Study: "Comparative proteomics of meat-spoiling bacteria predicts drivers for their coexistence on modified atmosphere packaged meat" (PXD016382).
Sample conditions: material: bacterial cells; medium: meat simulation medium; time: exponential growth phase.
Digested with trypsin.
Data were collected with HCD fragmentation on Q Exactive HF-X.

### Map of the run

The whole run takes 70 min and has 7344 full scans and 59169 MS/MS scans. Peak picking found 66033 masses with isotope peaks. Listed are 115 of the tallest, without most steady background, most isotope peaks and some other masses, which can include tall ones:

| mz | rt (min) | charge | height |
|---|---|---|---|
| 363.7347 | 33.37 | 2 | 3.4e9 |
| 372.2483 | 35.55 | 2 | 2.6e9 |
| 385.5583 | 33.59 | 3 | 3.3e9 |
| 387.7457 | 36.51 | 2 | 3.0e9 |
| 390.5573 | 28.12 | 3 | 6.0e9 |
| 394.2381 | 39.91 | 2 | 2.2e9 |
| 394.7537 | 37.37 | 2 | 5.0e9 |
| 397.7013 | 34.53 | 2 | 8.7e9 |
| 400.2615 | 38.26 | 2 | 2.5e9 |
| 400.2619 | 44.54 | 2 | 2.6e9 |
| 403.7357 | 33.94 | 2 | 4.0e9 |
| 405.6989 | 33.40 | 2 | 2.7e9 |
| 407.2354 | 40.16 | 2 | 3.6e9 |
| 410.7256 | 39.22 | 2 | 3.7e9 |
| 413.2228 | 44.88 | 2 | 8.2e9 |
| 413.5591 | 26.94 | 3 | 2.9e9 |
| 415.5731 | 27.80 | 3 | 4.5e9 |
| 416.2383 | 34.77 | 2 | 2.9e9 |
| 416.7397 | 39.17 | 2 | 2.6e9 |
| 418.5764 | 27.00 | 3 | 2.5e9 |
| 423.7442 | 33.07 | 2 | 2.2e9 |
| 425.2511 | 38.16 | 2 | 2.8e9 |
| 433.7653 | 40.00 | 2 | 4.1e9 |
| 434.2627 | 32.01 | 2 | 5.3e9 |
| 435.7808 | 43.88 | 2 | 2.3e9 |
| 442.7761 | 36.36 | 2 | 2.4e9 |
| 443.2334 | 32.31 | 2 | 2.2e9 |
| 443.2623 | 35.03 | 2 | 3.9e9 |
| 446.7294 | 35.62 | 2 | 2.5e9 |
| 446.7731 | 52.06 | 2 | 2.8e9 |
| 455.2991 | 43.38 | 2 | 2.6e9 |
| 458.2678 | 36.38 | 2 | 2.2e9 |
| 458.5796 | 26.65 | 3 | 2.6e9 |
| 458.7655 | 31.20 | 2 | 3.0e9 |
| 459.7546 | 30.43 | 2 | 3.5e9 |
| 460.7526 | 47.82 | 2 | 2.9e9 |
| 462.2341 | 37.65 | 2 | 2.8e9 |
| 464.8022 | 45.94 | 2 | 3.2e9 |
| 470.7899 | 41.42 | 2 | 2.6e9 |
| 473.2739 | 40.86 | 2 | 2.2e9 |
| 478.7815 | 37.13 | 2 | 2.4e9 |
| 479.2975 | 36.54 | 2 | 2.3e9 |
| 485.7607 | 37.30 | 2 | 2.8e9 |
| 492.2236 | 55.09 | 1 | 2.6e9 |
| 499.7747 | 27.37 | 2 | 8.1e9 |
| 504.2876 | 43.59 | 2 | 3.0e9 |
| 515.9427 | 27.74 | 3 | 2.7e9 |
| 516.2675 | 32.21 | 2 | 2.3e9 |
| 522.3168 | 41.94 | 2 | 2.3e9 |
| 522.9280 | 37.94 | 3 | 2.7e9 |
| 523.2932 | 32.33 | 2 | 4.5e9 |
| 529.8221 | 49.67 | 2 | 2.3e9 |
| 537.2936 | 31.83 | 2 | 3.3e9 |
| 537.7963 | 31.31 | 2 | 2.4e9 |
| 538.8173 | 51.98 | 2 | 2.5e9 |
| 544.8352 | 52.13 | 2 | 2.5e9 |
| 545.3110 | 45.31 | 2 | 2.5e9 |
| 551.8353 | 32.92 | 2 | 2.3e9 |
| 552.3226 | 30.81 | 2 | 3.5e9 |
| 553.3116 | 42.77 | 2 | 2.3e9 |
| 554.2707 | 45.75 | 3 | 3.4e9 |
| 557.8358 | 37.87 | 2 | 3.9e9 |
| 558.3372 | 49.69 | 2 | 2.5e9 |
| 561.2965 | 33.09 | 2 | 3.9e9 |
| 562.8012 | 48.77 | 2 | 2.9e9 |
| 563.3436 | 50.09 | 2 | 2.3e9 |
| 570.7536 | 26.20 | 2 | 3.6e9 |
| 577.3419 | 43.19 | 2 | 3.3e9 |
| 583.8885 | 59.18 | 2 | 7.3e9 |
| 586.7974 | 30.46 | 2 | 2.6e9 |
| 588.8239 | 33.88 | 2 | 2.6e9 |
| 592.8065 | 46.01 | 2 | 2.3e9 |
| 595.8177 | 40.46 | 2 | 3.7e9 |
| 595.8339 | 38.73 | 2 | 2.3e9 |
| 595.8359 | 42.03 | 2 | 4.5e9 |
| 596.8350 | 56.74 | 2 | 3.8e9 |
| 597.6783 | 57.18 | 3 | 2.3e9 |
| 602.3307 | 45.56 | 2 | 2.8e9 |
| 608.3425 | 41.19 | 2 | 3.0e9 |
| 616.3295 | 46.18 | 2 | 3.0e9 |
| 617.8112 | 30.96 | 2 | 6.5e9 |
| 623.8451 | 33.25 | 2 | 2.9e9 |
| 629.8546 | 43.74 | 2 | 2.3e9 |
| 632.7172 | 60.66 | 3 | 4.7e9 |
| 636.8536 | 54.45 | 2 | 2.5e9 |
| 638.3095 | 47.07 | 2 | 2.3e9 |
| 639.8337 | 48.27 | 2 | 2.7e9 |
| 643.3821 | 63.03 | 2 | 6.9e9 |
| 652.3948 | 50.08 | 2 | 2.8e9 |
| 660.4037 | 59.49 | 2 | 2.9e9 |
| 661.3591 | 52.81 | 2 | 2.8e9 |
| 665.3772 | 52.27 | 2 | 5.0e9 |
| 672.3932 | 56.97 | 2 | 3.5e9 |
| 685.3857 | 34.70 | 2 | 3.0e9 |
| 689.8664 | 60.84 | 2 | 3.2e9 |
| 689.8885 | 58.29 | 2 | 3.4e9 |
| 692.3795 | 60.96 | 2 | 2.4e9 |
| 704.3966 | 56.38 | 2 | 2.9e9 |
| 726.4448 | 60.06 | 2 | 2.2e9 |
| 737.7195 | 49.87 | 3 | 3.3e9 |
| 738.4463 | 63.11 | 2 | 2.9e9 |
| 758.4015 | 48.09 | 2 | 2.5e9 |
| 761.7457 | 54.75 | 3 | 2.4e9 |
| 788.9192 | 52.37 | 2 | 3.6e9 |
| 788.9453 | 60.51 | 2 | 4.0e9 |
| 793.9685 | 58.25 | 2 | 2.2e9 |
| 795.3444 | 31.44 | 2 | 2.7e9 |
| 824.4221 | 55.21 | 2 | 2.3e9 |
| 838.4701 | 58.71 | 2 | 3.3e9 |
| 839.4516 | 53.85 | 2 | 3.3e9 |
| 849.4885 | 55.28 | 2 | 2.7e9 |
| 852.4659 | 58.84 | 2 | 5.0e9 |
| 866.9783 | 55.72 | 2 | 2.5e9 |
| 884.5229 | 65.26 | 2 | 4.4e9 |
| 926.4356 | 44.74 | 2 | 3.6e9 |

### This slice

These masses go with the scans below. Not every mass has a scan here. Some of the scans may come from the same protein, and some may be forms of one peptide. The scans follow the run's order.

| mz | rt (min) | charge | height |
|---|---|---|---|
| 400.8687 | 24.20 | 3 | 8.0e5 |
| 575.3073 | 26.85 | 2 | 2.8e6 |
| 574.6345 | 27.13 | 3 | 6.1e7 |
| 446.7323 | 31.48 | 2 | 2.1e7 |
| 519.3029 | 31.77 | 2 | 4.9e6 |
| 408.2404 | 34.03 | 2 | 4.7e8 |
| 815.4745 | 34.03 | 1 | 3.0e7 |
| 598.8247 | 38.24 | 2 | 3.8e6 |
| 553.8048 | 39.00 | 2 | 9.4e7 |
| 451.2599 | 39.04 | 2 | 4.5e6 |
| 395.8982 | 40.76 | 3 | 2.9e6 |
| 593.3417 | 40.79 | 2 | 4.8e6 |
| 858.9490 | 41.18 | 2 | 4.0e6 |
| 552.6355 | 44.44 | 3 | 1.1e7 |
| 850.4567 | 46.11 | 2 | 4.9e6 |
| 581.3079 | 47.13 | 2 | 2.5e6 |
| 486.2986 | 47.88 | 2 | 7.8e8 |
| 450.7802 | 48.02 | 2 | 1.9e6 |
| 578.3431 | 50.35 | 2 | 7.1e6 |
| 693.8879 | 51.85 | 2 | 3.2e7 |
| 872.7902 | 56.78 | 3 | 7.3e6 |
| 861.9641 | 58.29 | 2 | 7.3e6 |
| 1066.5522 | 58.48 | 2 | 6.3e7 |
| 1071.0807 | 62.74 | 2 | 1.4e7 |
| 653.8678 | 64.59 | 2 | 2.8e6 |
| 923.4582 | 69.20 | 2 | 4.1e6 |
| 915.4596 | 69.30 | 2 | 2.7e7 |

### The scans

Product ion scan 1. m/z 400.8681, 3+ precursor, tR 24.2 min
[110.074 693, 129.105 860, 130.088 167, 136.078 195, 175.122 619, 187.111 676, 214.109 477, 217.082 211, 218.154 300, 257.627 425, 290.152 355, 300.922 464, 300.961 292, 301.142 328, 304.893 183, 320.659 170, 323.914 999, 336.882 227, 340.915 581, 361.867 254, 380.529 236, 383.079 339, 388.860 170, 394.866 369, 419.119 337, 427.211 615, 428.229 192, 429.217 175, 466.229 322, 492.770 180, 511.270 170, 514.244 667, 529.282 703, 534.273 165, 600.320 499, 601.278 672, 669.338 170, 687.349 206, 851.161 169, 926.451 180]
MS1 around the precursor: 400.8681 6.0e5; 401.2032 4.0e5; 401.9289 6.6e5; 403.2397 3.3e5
Likeliest peptide: (carb)-IRDTASSHDR, more likely than not
From: ATP-dependent 6-phosphofructokinase (pfkA, A0A1D2KC71), if the peptide is right
Explained peaks: 110.074 immonium H, 129.105 a1, 175.122 y1, 214.109 y3^2, 257.627 y4^2, 290.152 y2, 301.142 y5^2, 394.866 prec-H2O^3, 427.211 y3, 428.229 b3, 511.270 b4-H2O, 514.244 y4, 529.282 b4, 600.320 b5, 601.278 y5, 669.338 b6-H2O, 687.349 b6

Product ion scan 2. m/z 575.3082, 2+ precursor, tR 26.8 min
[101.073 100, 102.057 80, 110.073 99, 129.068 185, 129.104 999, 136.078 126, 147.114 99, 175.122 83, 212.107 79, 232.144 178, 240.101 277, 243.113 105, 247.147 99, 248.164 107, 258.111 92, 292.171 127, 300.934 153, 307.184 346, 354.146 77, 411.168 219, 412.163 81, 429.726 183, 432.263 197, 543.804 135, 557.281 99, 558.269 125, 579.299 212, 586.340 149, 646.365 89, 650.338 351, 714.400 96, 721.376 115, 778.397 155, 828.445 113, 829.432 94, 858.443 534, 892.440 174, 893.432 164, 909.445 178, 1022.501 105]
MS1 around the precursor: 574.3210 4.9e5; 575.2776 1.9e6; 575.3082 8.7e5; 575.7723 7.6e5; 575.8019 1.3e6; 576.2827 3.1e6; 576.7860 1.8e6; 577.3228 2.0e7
Likeliest peptide: none found

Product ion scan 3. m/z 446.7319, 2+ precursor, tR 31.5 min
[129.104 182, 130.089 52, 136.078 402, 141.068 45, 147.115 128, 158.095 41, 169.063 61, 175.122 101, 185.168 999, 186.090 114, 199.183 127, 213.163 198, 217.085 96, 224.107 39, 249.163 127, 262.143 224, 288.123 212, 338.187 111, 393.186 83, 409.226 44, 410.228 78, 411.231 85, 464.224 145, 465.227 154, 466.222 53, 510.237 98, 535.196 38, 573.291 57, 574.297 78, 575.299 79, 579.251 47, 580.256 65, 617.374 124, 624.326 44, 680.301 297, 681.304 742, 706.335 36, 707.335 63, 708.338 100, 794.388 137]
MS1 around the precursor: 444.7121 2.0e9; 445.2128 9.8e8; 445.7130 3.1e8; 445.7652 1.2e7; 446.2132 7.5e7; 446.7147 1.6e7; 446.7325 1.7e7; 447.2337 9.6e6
Likeliest peptide: VITDAMDK, almost certain
From: Isoprenyl transferase (CNY62_12635, A0A1D2LV28)
Explained peaks: 129.104 y1-H2O, 130.089 y1-NH3, 147.115 y1, 185.168 a2, 213.163 b2, 262.143 y2, 288.123 internal-TDA, 393.186 y3, 411.231 b4-H2O, 464.224 y4, 579.251 y5, 680.301 y6

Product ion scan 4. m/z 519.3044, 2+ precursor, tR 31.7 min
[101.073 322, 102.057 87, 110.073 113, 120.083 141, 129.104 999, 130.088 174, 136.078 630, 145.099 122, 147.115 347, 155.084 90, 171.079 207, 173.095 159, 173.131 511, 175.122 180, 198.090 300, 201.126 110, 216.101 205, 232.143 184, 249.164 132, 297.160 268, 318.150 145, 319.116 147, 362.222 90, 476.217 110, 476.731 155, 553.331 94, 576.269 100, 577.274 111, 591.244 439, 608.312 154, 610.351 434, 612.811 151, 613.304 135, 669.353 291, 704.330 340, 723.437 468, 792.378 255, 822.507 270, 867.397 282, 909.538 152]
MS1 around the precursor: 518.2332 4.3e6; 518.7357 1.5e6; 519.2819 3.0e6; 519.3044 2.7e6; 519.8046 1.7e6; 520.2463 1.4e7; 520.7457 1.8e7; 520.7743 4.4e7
Likeliest peptide: (cam)-ASVLGHIQR, more likely than not
From: ATP-dependent 6-phosphofructokinase (pfkA, A0A1D2KC71), if the peptide is right
Explained peaks: 101.073 a1, 110.073 immonium H, 175.122 y1, 198.090 b2-H2O, 216.101 b2, 297.160 b3-H2O, 362.222 y6^2, 553.331 y4, 610.351 y5, 723.437 y6, 822.507 y7, 909.538 y8

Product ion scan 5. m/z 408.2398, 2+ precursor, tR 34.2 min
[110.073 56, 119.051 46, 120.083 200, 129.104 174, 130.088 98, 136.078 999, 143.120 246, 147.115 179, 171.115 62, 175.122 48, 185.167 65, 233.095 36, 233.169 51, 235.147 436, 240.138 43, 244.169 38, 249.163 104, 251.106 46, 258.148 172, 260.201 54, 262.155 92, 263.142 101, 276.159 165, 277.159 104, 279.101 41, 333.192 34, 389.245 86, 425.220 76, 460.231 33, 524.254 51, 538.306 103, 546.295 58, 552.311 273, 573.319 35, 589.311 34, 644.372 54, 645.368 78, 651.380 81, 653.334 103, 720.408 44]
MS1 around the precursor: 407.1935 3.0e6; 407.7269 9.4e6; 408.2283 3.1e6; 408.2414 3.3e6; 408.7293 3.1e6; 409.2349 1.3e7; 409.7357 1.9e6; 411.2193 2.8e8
Likeliest peptide: GLVNGDIK, almost certain
From: ATP-dependent 6-phosphofructokinase (pfkA, A0A1D2KC71)
Explained peaks: 129.104 y1-H2O, 130.088 y1-NH3, 143.120 a2, 147.115 y1, 171.115 b2, 260.201 y2, 546.295 y5, 645.368 y6

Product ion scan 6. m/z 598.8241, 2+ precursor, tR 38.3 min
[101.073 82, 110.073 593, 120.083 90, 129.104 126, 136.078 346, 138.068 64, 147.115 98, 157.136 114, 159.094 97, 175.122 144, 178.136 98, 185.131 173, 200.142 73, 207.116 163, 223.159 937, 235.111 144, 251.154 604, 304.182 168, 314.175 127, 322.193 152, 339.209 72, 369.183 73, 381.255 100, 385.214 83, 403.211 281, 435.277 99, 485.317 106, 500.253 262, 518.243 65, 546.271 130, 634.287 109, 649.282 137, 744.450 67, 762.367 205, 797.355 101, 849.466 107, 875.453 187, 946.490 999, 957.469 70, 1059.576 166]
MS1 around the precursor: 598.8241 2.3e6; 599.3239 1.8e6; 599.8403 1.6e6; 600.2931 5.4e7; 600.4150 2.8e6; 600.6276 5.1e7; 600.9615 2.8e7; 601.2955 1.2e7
Likeliest peptide: HIAIIMDGNGR, almost certain
From: Isoprenyl transferase (CNY62_12635, A0A1D2LV28)
Explained peaks: 110.073 immonium H, 157.136 internal-IA-CO, 175.122 y1, 185.131 internal-IA, 223.159 a2, 251.154 b2, 304.182 b3-H2O, 322.193 b3, 403.211 y4, 435.277 b4, 518.243 y5, 649.282 y6, 762.367 y7, 875.453 y8, 946.490 y9, 1059.576 y10

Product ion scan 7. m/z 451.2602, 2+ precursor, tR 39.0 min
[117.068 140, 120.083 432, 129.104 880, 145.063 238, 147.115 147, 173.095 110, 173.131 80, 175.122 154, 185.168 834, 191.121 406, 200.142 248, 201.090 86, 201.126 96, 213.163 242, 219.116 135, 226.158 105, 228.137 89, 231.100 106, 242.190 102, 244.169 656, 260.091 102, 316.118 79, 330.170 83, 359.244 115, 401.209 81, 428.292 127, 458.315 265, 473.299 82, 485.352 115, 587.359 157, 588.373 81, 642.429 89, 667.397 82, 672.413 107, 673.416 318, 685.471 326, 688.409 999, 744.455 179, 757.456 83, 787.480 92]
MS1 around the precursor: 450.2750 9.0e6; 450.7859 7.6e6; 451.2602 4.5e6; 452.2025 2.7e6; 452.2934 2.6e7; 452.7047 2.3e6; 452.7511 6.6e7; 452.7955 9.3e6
Likeliest peptide: SGDTIALPK, almost certain
From: NLPA lipoprotein (CNY62_04275, A0A1D2L278)
Explained peaks: 117.068 a2, 129.104 y1-H2O, 145.063 b2, 147.115 y1, 226.158 y2-H2O, 244.169 y2, 260.091 b3, 428.292 y4, 642.429 y6, 757.456 y7

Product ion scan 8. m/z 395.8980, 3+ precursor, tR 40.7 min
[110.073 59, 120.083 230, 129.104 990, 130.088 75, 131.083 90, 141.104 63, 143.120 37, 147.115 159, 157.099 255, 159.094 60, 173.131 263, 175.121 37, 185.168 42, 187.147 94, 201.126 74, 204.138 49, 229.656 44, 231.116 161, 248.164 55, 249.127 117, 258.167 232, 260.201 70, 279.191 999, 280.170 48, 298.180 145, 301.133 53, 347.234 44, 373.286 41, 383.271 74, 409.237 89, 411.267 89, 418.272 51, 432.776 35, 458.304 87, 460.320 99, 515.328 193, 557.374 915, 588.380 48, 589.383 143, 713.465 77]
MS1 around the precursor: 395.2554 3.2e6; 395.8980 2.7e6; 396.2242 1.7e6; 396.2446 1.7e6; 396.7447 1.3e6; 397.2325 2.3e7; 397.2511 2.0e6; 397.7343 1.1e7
Likeliest peptide: SAYHIGVPLTK, almost certain
From: Cation:proton antiporter (CNY62_07475, A0A291KGP4)
Explained peaks: 110.073 immonium H, 129.104 y1-H2O, 130.088 y1-NH3, 131.083 a2, 147.115 y1, 229.656 y4^2, 248.164 y2, 279.191 y5^2, 411.267 internal-VPLT, 432.776 y8^2, 458.304 y4, 557.374 y5

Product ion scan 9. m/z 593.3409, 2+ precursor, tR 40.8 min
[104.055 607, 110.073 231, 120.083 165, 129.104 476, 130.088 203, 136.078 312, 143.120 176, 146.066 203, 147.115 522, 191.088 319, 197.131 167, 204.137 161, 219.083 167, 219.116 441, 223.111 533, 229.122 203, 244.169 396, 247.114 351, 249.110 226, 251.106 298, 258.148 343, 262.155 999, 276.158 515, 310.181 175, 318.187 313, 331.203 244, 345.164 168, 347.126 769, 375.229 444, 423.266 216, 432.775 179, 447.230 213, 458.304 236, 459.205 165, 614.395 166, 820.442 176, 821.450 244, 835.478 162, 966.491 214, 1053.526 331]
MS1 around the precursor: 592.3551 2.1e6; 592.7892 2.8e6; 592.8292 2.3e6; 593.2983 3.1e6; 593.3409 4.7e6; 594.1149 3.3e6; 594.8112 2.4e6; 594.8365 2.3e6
The same neutral mass as scan 8, at another charge and at about the same time. Recurring here: that scan's y1, y4 and y8^2.
Likeliest peptide: SAYHIGVPLTK, almost certain
From: Cation:proton antiporter (CNY62_07475, A0A291KGP4)
Explained peaks: 110.073 immonium H, 129.104 y1-H2O, 130.088 y1-NH3, 136.078 immonium Y, 147.115 y1, 432.775 y8^2, 458.304 y4, 459.205 b4, 614.395 y6

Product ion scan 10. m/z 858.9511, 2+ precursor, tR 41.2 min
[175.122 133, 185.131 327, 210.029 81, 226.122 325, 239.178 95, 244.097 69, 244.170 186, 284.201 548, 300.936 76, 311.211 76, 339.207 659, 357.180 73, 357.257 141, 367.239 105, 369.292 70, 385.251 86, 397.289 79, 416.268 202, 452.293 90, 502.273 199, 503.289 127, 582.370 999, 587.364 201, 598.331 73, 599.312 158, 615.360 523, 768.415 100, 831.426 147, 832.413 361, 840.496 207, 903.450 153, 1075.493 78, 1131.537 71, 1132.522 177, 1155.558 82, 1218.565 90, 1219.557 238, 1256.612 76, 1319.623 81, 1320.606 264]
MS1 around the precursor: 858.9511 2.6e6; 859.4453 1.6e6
Likeliest peptide: IAVLTSGGDAPGM(ox)N(deam)AAVR, more likely than not / IAVLTSGGDAP(ox)GMN(deam)AAVR, less likely
From: ATP-dependent 6-phosphofructokinase (pfkA, A0A1D2KC71)
Explained peaks (best match): 175.122 y1, 185.131 b2, 226.122 internal-APG, 244.097 internal-GDA, 284.201 b3, 357.180 internal-N(deam)AAV, 369.292 a4, 385.251 internal-AVLT, 397.289 b4, 416.268 y4, 768.415 y8-CH4SO, 832.413 y8, 903.450 y9, 1075.493 y11, 1132.522 y12, 1155.558 y13-CH4SO, 1219.557 y13, 1256.612 y14-CH4SO, 1320.606 y14

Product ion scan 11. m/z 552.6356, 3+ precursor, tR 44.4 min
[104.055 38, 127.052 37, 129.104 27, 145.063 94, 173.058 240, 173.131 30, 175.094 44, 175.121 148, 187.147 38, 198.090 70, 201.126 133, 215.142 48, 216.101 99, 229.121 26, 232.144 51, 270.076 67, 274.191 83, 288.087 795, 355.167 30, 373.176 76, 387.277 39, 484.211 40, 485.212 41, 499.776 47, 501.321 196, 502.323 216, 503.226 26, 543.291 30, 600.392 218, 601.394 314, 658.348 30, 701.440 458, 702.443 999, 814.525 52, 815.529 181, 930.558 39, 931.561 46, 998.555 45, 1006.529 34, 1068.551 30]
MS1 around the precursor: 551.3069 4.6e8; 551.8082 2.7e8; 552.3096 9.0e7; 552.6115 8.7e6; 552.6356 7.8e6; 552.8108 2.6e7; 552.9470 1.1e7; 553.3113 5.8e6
Likeliest peptide: SGDTIALPKDPTDLGR, highly likely
From: NLPA lipoprotein (CNY62_04275, A0A1D2L278)
Explained peaks: 127.052 b2-H2O, 145.063 b2, 175.121 y1, 232.144 y2, 499.776 y9^2, 543.291 y5-H2O, 658.348 b7
Likely co-fragmented peptide: DGDITVNIVR [z=2] - 173.058 b2, 274.191 y2, 288.087 b3, 387.277 y3, 501.321 y4, 600.392 y5, 701.440 y6, 814.525 y7

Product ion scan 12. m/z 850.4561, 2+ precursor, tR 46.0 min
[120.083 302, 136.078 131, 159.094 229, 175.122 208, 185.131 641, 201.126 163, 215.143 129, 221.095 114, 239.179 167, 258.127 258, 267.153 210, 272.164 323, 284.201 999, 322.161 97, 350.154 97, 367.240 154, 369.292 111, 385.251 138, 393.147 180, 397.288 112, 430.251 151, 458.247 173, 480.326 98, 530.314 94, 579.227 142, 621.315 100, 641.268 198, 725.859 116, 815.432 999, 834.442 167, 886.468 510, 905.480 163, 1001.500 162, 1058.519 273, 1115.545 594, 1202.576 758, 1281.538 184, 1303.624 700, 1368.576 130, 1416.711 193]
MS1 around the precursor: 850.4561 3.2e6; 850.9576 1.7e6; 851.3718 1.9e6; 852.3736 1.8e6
Likeliest peptide: IAVLTSGGDAPGMNAAVR, almost certain
From: ATP-dependent 6-phosphofructokinase (pfkA, A0A1D2KC71)
Explained peaks: 175.122 y1, 185.131 b2, 215.143 internal-LT, 284.201 b3, 369.292 a4, 385.251 internal-AVLT, 397.288 b4, 480.326 b5-H2O, 530.314 y5, 815.432 y8, 886.468 y9, 1001.500 y10, 1058.519 y11, 1115.545 y12, 1202.576 y13, 1303.624 y14, 1416.711 y15

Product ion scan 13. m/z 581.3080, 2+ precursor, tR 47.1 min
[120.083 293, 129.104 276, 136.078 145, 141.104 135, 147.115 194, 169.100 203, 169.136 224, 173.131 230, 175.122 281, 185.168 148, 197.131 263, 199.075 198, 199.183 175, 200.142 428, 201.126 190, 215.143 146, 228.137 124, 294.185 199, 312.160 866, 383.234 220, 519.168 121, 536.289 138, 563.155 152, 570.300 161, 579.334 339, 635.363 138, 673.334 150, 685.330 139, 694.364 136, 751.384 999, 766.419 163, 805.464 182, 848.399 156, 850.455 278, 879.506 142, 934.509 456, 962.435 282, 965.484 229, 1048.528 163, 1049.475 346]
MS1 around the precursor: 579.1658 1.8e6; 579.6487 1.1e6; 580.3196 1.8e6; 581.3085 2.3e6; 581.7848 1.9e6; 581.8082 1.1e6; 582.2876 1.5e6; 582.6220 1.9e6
Likeliest peptide: (+26)-LGDVGDYIQR, more likely than not
From: ATP-dependent 6-phosphofructokinase (pfkA, A0A1D2KC71), if the peptide is right
Explained peaks: 136.078 immonium Y, 169.136 a2, 175.122 y1, 197.131 b2, 312.160 b3, 579.334 y4, 694.364 y5, 751.384 y6, 850.455 y7, 965.484 y8

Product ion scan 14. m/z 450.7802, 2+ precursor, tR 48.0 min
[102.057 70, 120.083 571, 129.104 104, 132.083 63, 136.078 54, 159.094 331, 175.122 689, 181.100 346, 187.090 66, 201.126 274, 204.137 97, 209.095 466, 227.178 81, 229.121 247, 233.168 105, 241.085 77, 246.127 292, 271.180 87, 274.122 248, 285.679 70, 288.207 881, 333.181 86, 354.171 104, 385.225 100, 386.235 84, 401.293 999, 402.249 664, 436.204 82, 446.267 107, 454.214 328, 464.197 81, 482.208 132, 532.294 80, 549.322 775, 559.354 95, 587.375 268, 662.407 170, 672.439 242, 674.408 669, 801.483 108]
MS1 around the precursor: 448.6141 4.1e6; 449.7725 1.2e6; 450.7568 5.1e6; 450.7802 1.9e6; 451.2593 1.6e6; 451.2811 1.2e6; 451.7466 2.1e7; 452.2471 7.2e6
Likeliest peptide: VELLLEGK, highly likely
From: ATP-dependent 6-phosphofructokinase (pfkA, A0A1D2KC71)
Explained peaks: 102.057 immonium E, 129.104 y1-H2O, 201.126 a2, 204.137 y2, 229.121 b2, 333.181 y3, 446.267 y4, 559.354 y5, 672.439 y6, 801.483 y7

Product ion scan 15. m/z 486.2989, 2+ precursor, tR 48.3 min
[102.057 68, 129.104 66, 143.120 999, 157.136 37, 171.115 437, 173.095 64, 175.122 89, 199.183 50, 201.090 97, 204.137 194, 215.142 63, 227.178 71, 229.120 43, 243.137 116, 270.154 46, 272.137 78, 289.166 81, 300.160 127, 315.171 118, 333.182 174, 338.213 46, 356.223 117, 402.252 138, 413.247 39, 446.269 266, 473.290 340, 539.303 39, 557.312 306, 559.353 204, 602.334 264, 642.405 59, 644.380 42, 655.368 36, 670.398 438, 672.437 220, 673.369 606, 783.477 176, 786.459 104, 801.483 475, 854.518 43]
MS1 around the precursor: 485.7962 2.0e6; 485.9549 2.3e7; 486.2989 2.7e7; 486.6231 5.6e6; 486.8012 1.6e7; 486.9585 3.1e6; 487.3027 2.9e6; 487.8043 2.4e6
Relative to scan 14, this peptide measures about 71.04 Da heavier. Shared peaks include that scan's y2, y3, y4, y5, y6 and y7. Moved by the same mass: that scan's b2 to 300.160 (b3 here).
Likeliest peptide: AVELLLEGK, almost certain
From: ATP-dependent 6-phosphofructokinase (pfkA, A0A1D2KC71)
Explained peaks: 102.057 immonium E, 129.104 y1-H2O, 143.120 a2, 171.115 b2, 199.183 internal-LL-CO, 204.137 y2, 215.142 internal-EL-CO, 227.178 internal-LL, 229.120 internal-VE, 243.137 internal-EL, 300.160 b3, 315.171 y3-H2O, 333.182 y3, 338.213 internal-ELL-H2O, 356.223 internal-ELL, 413.247 b4, 446.269 y4, 559.353 y5, 672.437 y6, 783.477 y7-H2O, 801.483 y7
Likely co-fragmented peptide: KGVGSQLIAEALNR [z=3] - 175.122 y1, 289.166 y2, 402.252 y3, 473.290 y4, 557.312 b6, 602.334 y5, 670.398 b7, 673.369 y6, 786.459 y7, 854.518 b9

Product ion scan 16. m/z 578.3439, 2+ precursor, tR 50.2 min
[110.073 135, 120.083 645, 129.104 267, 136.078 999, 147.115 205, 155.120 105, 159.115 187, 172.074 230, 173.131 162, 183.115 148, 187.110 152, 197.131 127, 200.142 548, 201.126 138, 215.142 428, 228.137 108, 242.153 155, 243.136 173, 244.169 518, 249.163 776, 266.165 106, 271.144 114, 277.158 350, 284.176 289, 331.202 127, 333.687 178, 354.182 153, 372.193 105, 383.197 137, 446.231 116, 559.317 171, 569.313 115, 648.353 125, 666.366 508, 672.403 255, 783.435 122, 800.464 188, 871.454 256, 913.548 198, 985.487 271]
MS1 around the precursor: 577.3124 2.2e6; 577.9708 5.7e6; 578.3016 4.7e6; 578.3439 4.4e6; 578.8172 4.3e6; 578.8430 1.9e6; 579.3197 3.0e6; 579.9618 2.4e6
Likeliest peptide: EIIQLIDSPK, almost certain
From: Putative exopolyphosphatase, Ppx (BTBSAS_90033, A0A1D2K261)
Explained peaks: 129.104 y1-H2O, 147.115 y1, 215.142 a2, 243.136 b2, 244.169 y2, 331.202 y3, 446.231 y4, 559.317 y5, 672.403 y6, 783.435 y7-NH3, 800.464 y7, 913.548 y8

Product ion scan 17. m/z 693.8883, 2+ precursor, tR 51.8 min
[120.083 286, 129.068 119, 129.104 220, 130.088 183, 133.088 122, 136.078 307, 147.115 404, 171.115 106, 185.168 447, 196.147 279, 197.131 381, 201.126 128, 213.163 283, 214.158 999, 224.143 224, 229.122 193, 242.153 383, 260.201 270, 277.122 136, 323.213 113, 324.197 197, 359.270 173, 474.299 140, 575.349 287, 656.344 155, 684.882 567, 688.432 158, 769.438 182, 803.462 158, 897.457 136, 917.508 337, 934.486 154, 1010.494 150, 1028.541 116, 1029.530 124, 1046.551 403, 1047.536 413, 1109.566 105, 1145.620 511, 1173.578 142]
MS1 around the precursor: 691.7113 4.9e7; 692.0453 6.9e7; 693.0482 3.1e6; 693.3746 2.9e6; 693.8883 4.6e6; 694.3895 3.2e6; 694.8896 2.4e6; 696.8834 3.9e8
Likeliest peptide: QIVENDITDVLK, almost certain
From: ATP-dependent 6-phosphofructokinase (pfkA, A0A1D2KC71)
Explained peaks: 129.104 y1-H2O, 130.088 y1-NH3, 147.115 y1, 185.168 internal-IV-CO, 201.126 internal-VE-CO, 213.163 internal-IV, 214.158 a2, 224.143 b2-H2O, 229.122 internal-VE, 242.153 b2, 260.201 y2, 323.213 b3-H2O, 324.197 b3-NH3, 359.270 y3, 474.299 y4, 575.349 y5, 684.882 prec-H2O^2, 688.432 y6, 803.462 y7, 917.508 y8, 1010.494 b9-H2O, 1028.541 y9-H2O, 1029.530 y9-NH3, 1046.551 y9, 1109.566 b10-H2O, 1145.620 y10

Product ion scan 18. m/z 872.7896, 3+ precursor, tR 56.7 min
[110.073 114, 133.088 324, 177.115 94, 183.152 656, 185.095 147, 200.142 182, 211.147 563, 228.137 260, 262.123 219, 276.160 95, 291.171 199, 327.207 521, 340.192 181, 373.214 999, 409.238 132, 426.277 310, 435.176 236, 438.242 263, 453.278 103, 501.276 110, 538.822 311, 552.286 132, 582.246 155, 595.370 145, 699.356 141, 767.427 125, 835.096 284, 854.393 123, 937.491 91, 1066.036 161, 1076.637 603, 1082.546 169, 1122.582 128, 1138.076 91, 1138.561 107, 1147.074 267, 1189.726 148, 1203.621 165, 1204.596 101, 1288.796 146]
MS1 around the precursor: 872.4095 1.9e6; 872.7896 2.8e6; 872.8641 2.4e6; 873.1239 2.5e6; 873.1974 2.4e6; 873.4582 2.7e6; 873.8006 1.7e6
Likeliest peptide: IPIEGLLNYHDSYTEKLEQPSGL, highly likely
From: NLPA lipoprotein (CNY62_04275, A0A1D2L278)
Explained peaks: 110.073 immonium H, 183.152 a2, 211.147 b2, 276.160 y3, 340.192 internal-PIE, 373.214 y4, 453.278 b4, 501.276 y5, 835.096 y22^3, 937.491 b16^2, 1082.546 y19^2, 1122.582 b19^2, 1138.076 y20-H2O^2, 1138.561 y20-NH3^2, 1147.074 y20^2, 1203.621 y21^2

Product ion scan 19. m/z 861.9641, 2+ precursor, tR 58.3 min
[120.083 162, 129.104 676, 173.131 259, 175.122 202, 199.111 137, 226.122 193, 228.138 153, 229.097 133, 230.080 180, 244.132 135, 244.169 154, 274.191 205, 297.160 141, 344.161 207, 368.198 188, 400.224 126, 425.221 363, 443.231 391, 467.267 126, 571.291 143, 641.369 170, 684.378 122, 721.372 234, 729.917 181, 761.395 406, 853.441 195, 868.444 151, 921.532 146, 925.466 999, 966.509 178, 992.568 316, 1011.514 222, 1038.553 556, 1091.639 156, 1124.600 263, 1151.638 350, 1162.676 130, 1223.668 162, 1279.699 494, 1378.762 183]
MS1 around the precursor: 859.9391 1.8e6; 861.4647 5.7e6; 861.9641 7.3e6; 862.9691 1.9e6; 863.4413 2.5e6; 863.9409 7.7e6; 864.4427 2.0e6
Likeliest peptide: NNTGLVLNFALNYGGR, highly likely
From: Isoprenyl transferase (CNY62_12635, A0A1D2LV28)
Explained peaks: 120.083 immonium F, 175.122 y1, 229.097 b2, 853.441 prec-NH3^2, 1011.514 y9, 1124.600 y10, 1223.668 y11
Likely co-fragmented peptide: YTPAGAAVATFTLAVNR [z=2] - 921.532 y8, 992.568 y9, 1091.639 y10, 1162.676 y11

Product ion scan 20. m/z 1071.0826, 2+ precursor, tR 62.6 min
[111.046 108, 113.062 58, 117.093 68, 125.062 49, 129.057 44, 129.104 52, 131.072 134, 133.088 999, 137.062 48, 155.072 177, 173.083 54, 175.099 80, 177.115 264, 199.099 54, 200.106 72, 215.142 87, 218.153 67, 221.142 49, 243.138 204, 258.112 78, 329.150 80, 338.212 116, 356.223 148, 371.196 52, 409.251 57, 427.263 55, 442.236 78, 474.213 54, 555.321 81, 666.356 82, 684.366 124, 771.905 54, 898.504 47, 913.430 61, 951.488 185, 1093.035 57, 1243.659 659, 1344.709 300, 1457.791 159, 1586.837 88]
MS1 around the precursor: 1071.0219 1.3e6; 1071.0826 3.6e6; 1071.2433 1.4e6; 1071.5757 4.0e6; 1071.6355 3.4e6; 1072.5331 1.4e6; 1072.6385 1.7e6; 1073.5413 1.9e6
Likeliest peptide: ELLAQELTPDDLTEELIAK, highly likely
From: Isoprenyl transferase (CNY62_12635, A0A1D2LV28)
Explained peaks: 129.104 y1-H2O, 200.106 internal-AQ, 215.142 a2, 218.153 y2, 243.138 b2, 258.112 internal-QE, 329.150 internal-AQE, 338.212 b3-H2O, 356.223 b3, 371.196 internal-QEL, 409.251 b4-H2O, 427.263 b4, 442.236 internal-LAQE, 555.321 b5, 666.356 b6-H2O, 684.366 b6, 898.504 b8, 1243.659 y11, 1344.709 y12, 1457.791 y13, 1586.837 y14

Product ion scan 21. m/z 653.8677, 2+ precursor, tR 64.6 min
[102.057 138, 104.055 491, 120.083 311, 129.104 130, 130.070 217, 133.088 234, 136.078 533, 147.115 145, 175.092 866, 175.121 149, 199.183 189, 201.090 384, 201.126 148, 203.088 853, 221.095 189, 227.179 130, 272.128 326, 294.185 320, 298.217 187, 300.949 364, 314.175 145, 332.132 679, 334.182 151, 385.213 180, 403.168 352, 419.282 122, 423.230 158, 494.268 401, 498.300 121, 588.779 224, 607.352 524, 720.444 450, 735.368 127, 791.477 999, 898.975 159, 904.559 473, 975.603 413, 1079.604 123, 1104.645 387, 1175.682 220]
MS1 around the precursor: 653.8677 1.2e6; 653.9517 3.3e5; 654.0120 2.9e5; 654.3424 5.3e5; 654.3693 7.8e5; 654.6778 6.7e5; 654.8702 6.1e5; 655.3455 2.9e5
Likeliest peptide: MAEALAILAEFK, almost certain
From: Putative exopolyphosphatase, Ppx (BTBSAS_90033, A0A1D2K261)
Explained peaks: 102.057 immonium E, 104.055 immonium M, 120.083 immonium F, 129.104 y1-H2O, 147.115 y1, 175.092 a2, 199.183 internal-IL-CO, 201.090 internal-AE, 203.088 b2, 227.179 internal-IL, 272.128 internal-AEA, 294.185 y2, 298.217 internal-LAI, 314.175 internal-EAL, 332.132 b3, 385.213 internal-AEAL, 403.168 b4, 423.230 y3, 494.268 y4, 607.352 y5, 720.444 y6, 791.477 y7, 904.559 y8, 975.603 y9, 1104.645 y10, 1175.682 y11

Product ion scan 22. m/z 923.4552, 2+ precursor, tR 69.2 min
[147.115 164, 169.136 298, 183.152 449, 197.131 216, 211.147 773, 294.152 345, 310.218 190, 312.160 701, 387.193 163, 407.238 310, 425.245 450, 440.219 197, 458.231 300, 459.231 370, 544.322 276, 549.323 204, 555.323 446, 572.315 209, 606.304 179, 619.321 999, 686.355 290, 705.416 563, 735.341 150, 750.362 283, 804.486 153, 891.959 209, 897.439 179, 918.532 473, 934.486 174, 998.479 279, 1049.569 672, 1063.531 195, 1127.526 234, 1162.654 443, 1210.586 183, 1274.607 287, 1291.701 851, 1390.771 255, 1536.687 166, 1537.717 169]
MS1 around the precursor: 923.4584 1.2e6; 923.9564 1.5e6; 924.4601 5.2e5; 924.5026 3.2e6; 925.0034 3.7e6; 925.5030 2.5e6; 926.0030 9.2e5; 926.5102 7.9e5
Likeliest peptide: LPVDFFETFMPDLM(ox)K, almost certain
From: Isoprenyl transferase (CNY62_12635, A0A1D2LV28)
Explained peaks: 147.115 y1, 183.152 a2, 211.147 b2, 294.152 y2, 310.218 b3, 312.160 internal-PVD, 407.238 y3, 425.245 b4, 440.219 y7-H2O^2, 459.231 internal-PVDF, 544.322 a5, 555.323 y5-CH4SO, 572.315 b5, 606.304 internal-PVDFF, 619.321 y5, 735.341 internal-PVDFFE, 750.362 y6, 897.439 y7, 934.486 y8-CH4SO, 998.479 y8, 1063.531 y9-CH4SO, 1127.526 y9, 1274.607 y10, 1536.687 y12

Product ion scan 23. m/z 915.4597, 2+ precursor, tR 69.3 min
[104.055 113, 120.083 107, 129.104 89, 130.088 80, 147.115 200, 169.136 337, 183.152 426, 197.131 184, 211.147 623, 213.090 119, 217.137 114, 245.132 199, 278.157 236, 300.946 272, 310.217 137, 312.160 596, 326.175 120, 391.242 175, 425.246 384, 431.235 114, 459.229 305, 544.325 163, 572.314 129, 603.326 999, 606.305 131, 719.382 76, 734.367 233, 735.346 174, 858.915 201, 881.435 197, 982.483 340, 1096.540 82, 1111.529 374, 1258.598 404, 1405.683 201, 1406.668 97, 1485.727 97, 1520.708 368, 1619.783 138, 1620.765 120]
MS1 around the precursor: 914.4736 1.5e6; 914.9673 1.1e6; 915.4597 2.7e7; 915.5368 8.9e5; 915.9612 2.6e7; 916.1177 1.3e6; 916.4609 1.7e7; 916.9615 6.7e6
Compared with scan 22, this peptide measures about 15.99 Da lighter. The peaks in common include scan 22's b2, b3, b4, b5 and y1. Moved by the same mass: that scan's y2 to 278.157, y3 to 391.242, y5 to 603.326, y6 to 734.367, y7 to 881.435.
Likeliest peptide: LPVDFFETFMPDLMK, almost certain
From: Isoprenyl transferase (CNY62_12635, A0A1D2LV28)
Explained peaks: 104.055 immonium M, 120.083 immonium F, 129.104 y1-H2O, 130.088 y1-NH3, 147.115 y1, 169.136 internal-PV-CO, 183.152 a2, 197.131 internal-PV, 211.147 b2, 213.090 internal-PD, 278.157 y2, 310.217 b3, 312.160 internal-PVD, 326.175 internal-PDL, 391.242 y3, 425.246 b4, 459.229 internal-PVDF, 572.314 b5, 603.326 y5, 606.305 internal-PVDFF, 719.382 b6, 734.367 y6, 735.346 internal-PVDFFE, 858.915 y14^2, 881.435 y7, 982.483 y8, 1096.540 b9, 1111.529 y9, 1258.598 y10, 1405.683 y11, 1520.708 y12, 1619.783 y13

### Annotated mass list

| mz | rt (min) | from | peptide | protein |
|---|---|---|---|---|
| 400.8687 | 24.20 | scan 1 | (carb)-IRDTASSHDR (uncertain) | pfkA, if the peptide is right |
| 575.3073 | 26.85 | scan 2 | unassigned | - |
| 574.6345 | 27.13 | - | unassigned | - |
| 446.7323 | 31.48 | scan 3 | VITDAMDK | Isoprenyl transferase (A0A1D2LV28) |
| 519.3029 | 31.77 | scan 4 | (cam)-ASVLGHIQR (uncertain) | pfkA, if the peptide is right |
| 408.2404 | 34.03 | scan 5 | GLVNGDIK | pfkA |
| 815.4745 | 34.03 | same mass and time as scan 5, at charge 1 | GLVNGDIK | pfkA |
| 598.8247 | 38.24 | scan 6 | HIAIIMDGNGR | Isoprenyl transferase (A0A1D2LV28) |
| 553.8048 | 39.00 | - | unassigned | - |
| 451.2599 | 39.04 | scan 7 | SGDTIALPK | NLPA lipoprotein (A0A1D2L278) |
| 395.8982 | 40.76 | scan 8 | SAYHIGVPLTK | Cation:proton antiporter (A0A291KGP4) |
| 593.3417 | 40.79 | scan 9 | SAYHIGVPLTK | Cation:proton antiporter (A0A291KGP4) |
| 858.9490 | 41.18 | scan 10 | IAVLTSGGDAPGM(ox)N(deam)AAVR (site uncertain) | pfkA |
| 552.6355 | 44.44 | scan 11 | SGDTIALPKDPTDLGR | NLPA lipoprotein (A0A1D2L278) |
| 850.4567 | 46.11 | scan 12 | IAVLTSGGDAPGMNAAVR | pfkA |
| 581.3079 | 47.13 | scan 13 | (+26)-LGDVGDYIQR (uncertain) | pfkA, if the peptide is right |
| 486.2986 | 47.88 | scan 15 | AVELLLEGK | pfkA |
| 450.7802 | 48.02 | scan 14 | VELLLEGK | pfkA |
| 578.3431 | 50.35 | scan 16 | EIIQLIDSPK | Putative exopolyphosphatase, Ppx (A0A1D2K261) |
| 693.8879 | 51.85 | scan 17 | QIVENDITDVLK | pfkA |
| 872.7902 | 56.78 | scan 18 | IPIEGLLNYHDSYTEKLEQPSGL | NLPA lipoprotein (A0A1D2L278) |
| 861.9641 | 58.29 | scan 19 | NNTGLVLNFALNYGGR | Isoprenyl transferase (A0A1D2LV28) |
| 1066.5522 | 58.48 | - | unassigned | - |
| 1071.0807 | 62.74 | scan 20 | ELLAQELTPDDLTEELIAK | Isoprenyl transferase (A0A1D2LV28) |
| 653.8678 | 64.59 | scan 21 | MAEALAILAEFK | Putative exopolyphosphatase, Ppx (A0A1D2K261) |
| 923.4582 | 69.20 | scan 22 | LPVDFFETFMPDLM(ox)K | Isoprenyl transferase (A0A1D2LV28) |
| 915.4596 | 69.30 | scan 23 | LPVDFFETFMPDLMK | Isoprenyl transferase (A0A1D2LV28) |

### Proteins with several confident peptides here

- Scans 3, 6, 19, 20, 22 and 23: 5 peptides of Isoprenyl transferase (CNY62_12635, A0A1D2LV28). These scans cover residues 27-37, 95-109, 130-137, 140-155 and 168-186 of its 255 residues.
- Scans 5, 10, 12, 14, 15 and 17: 5 peptides of ATP-dependent 6-phosphofructokinase (pfkA, A0A1D2KC71). These scans cover residues 4-21, 43-50, 271-279 and 290-301 of its 319 residues. Scans 1, 4 and 13 may belong here too.
- Scans 7, 11 and 18: 3 peptides of NLPA lipoprotein (CNY62_04275, A0A1D2L278). These scans cover residues 129-144 and 271-293 of its 293 residues.
- Scans 16 and 21: 2 peptides of Putative exopolyphosphatase, Ppx (BTBSAS_90033, A0A1D2K261). These scans cover residues 54-65 and 274-283 of its 303 residues.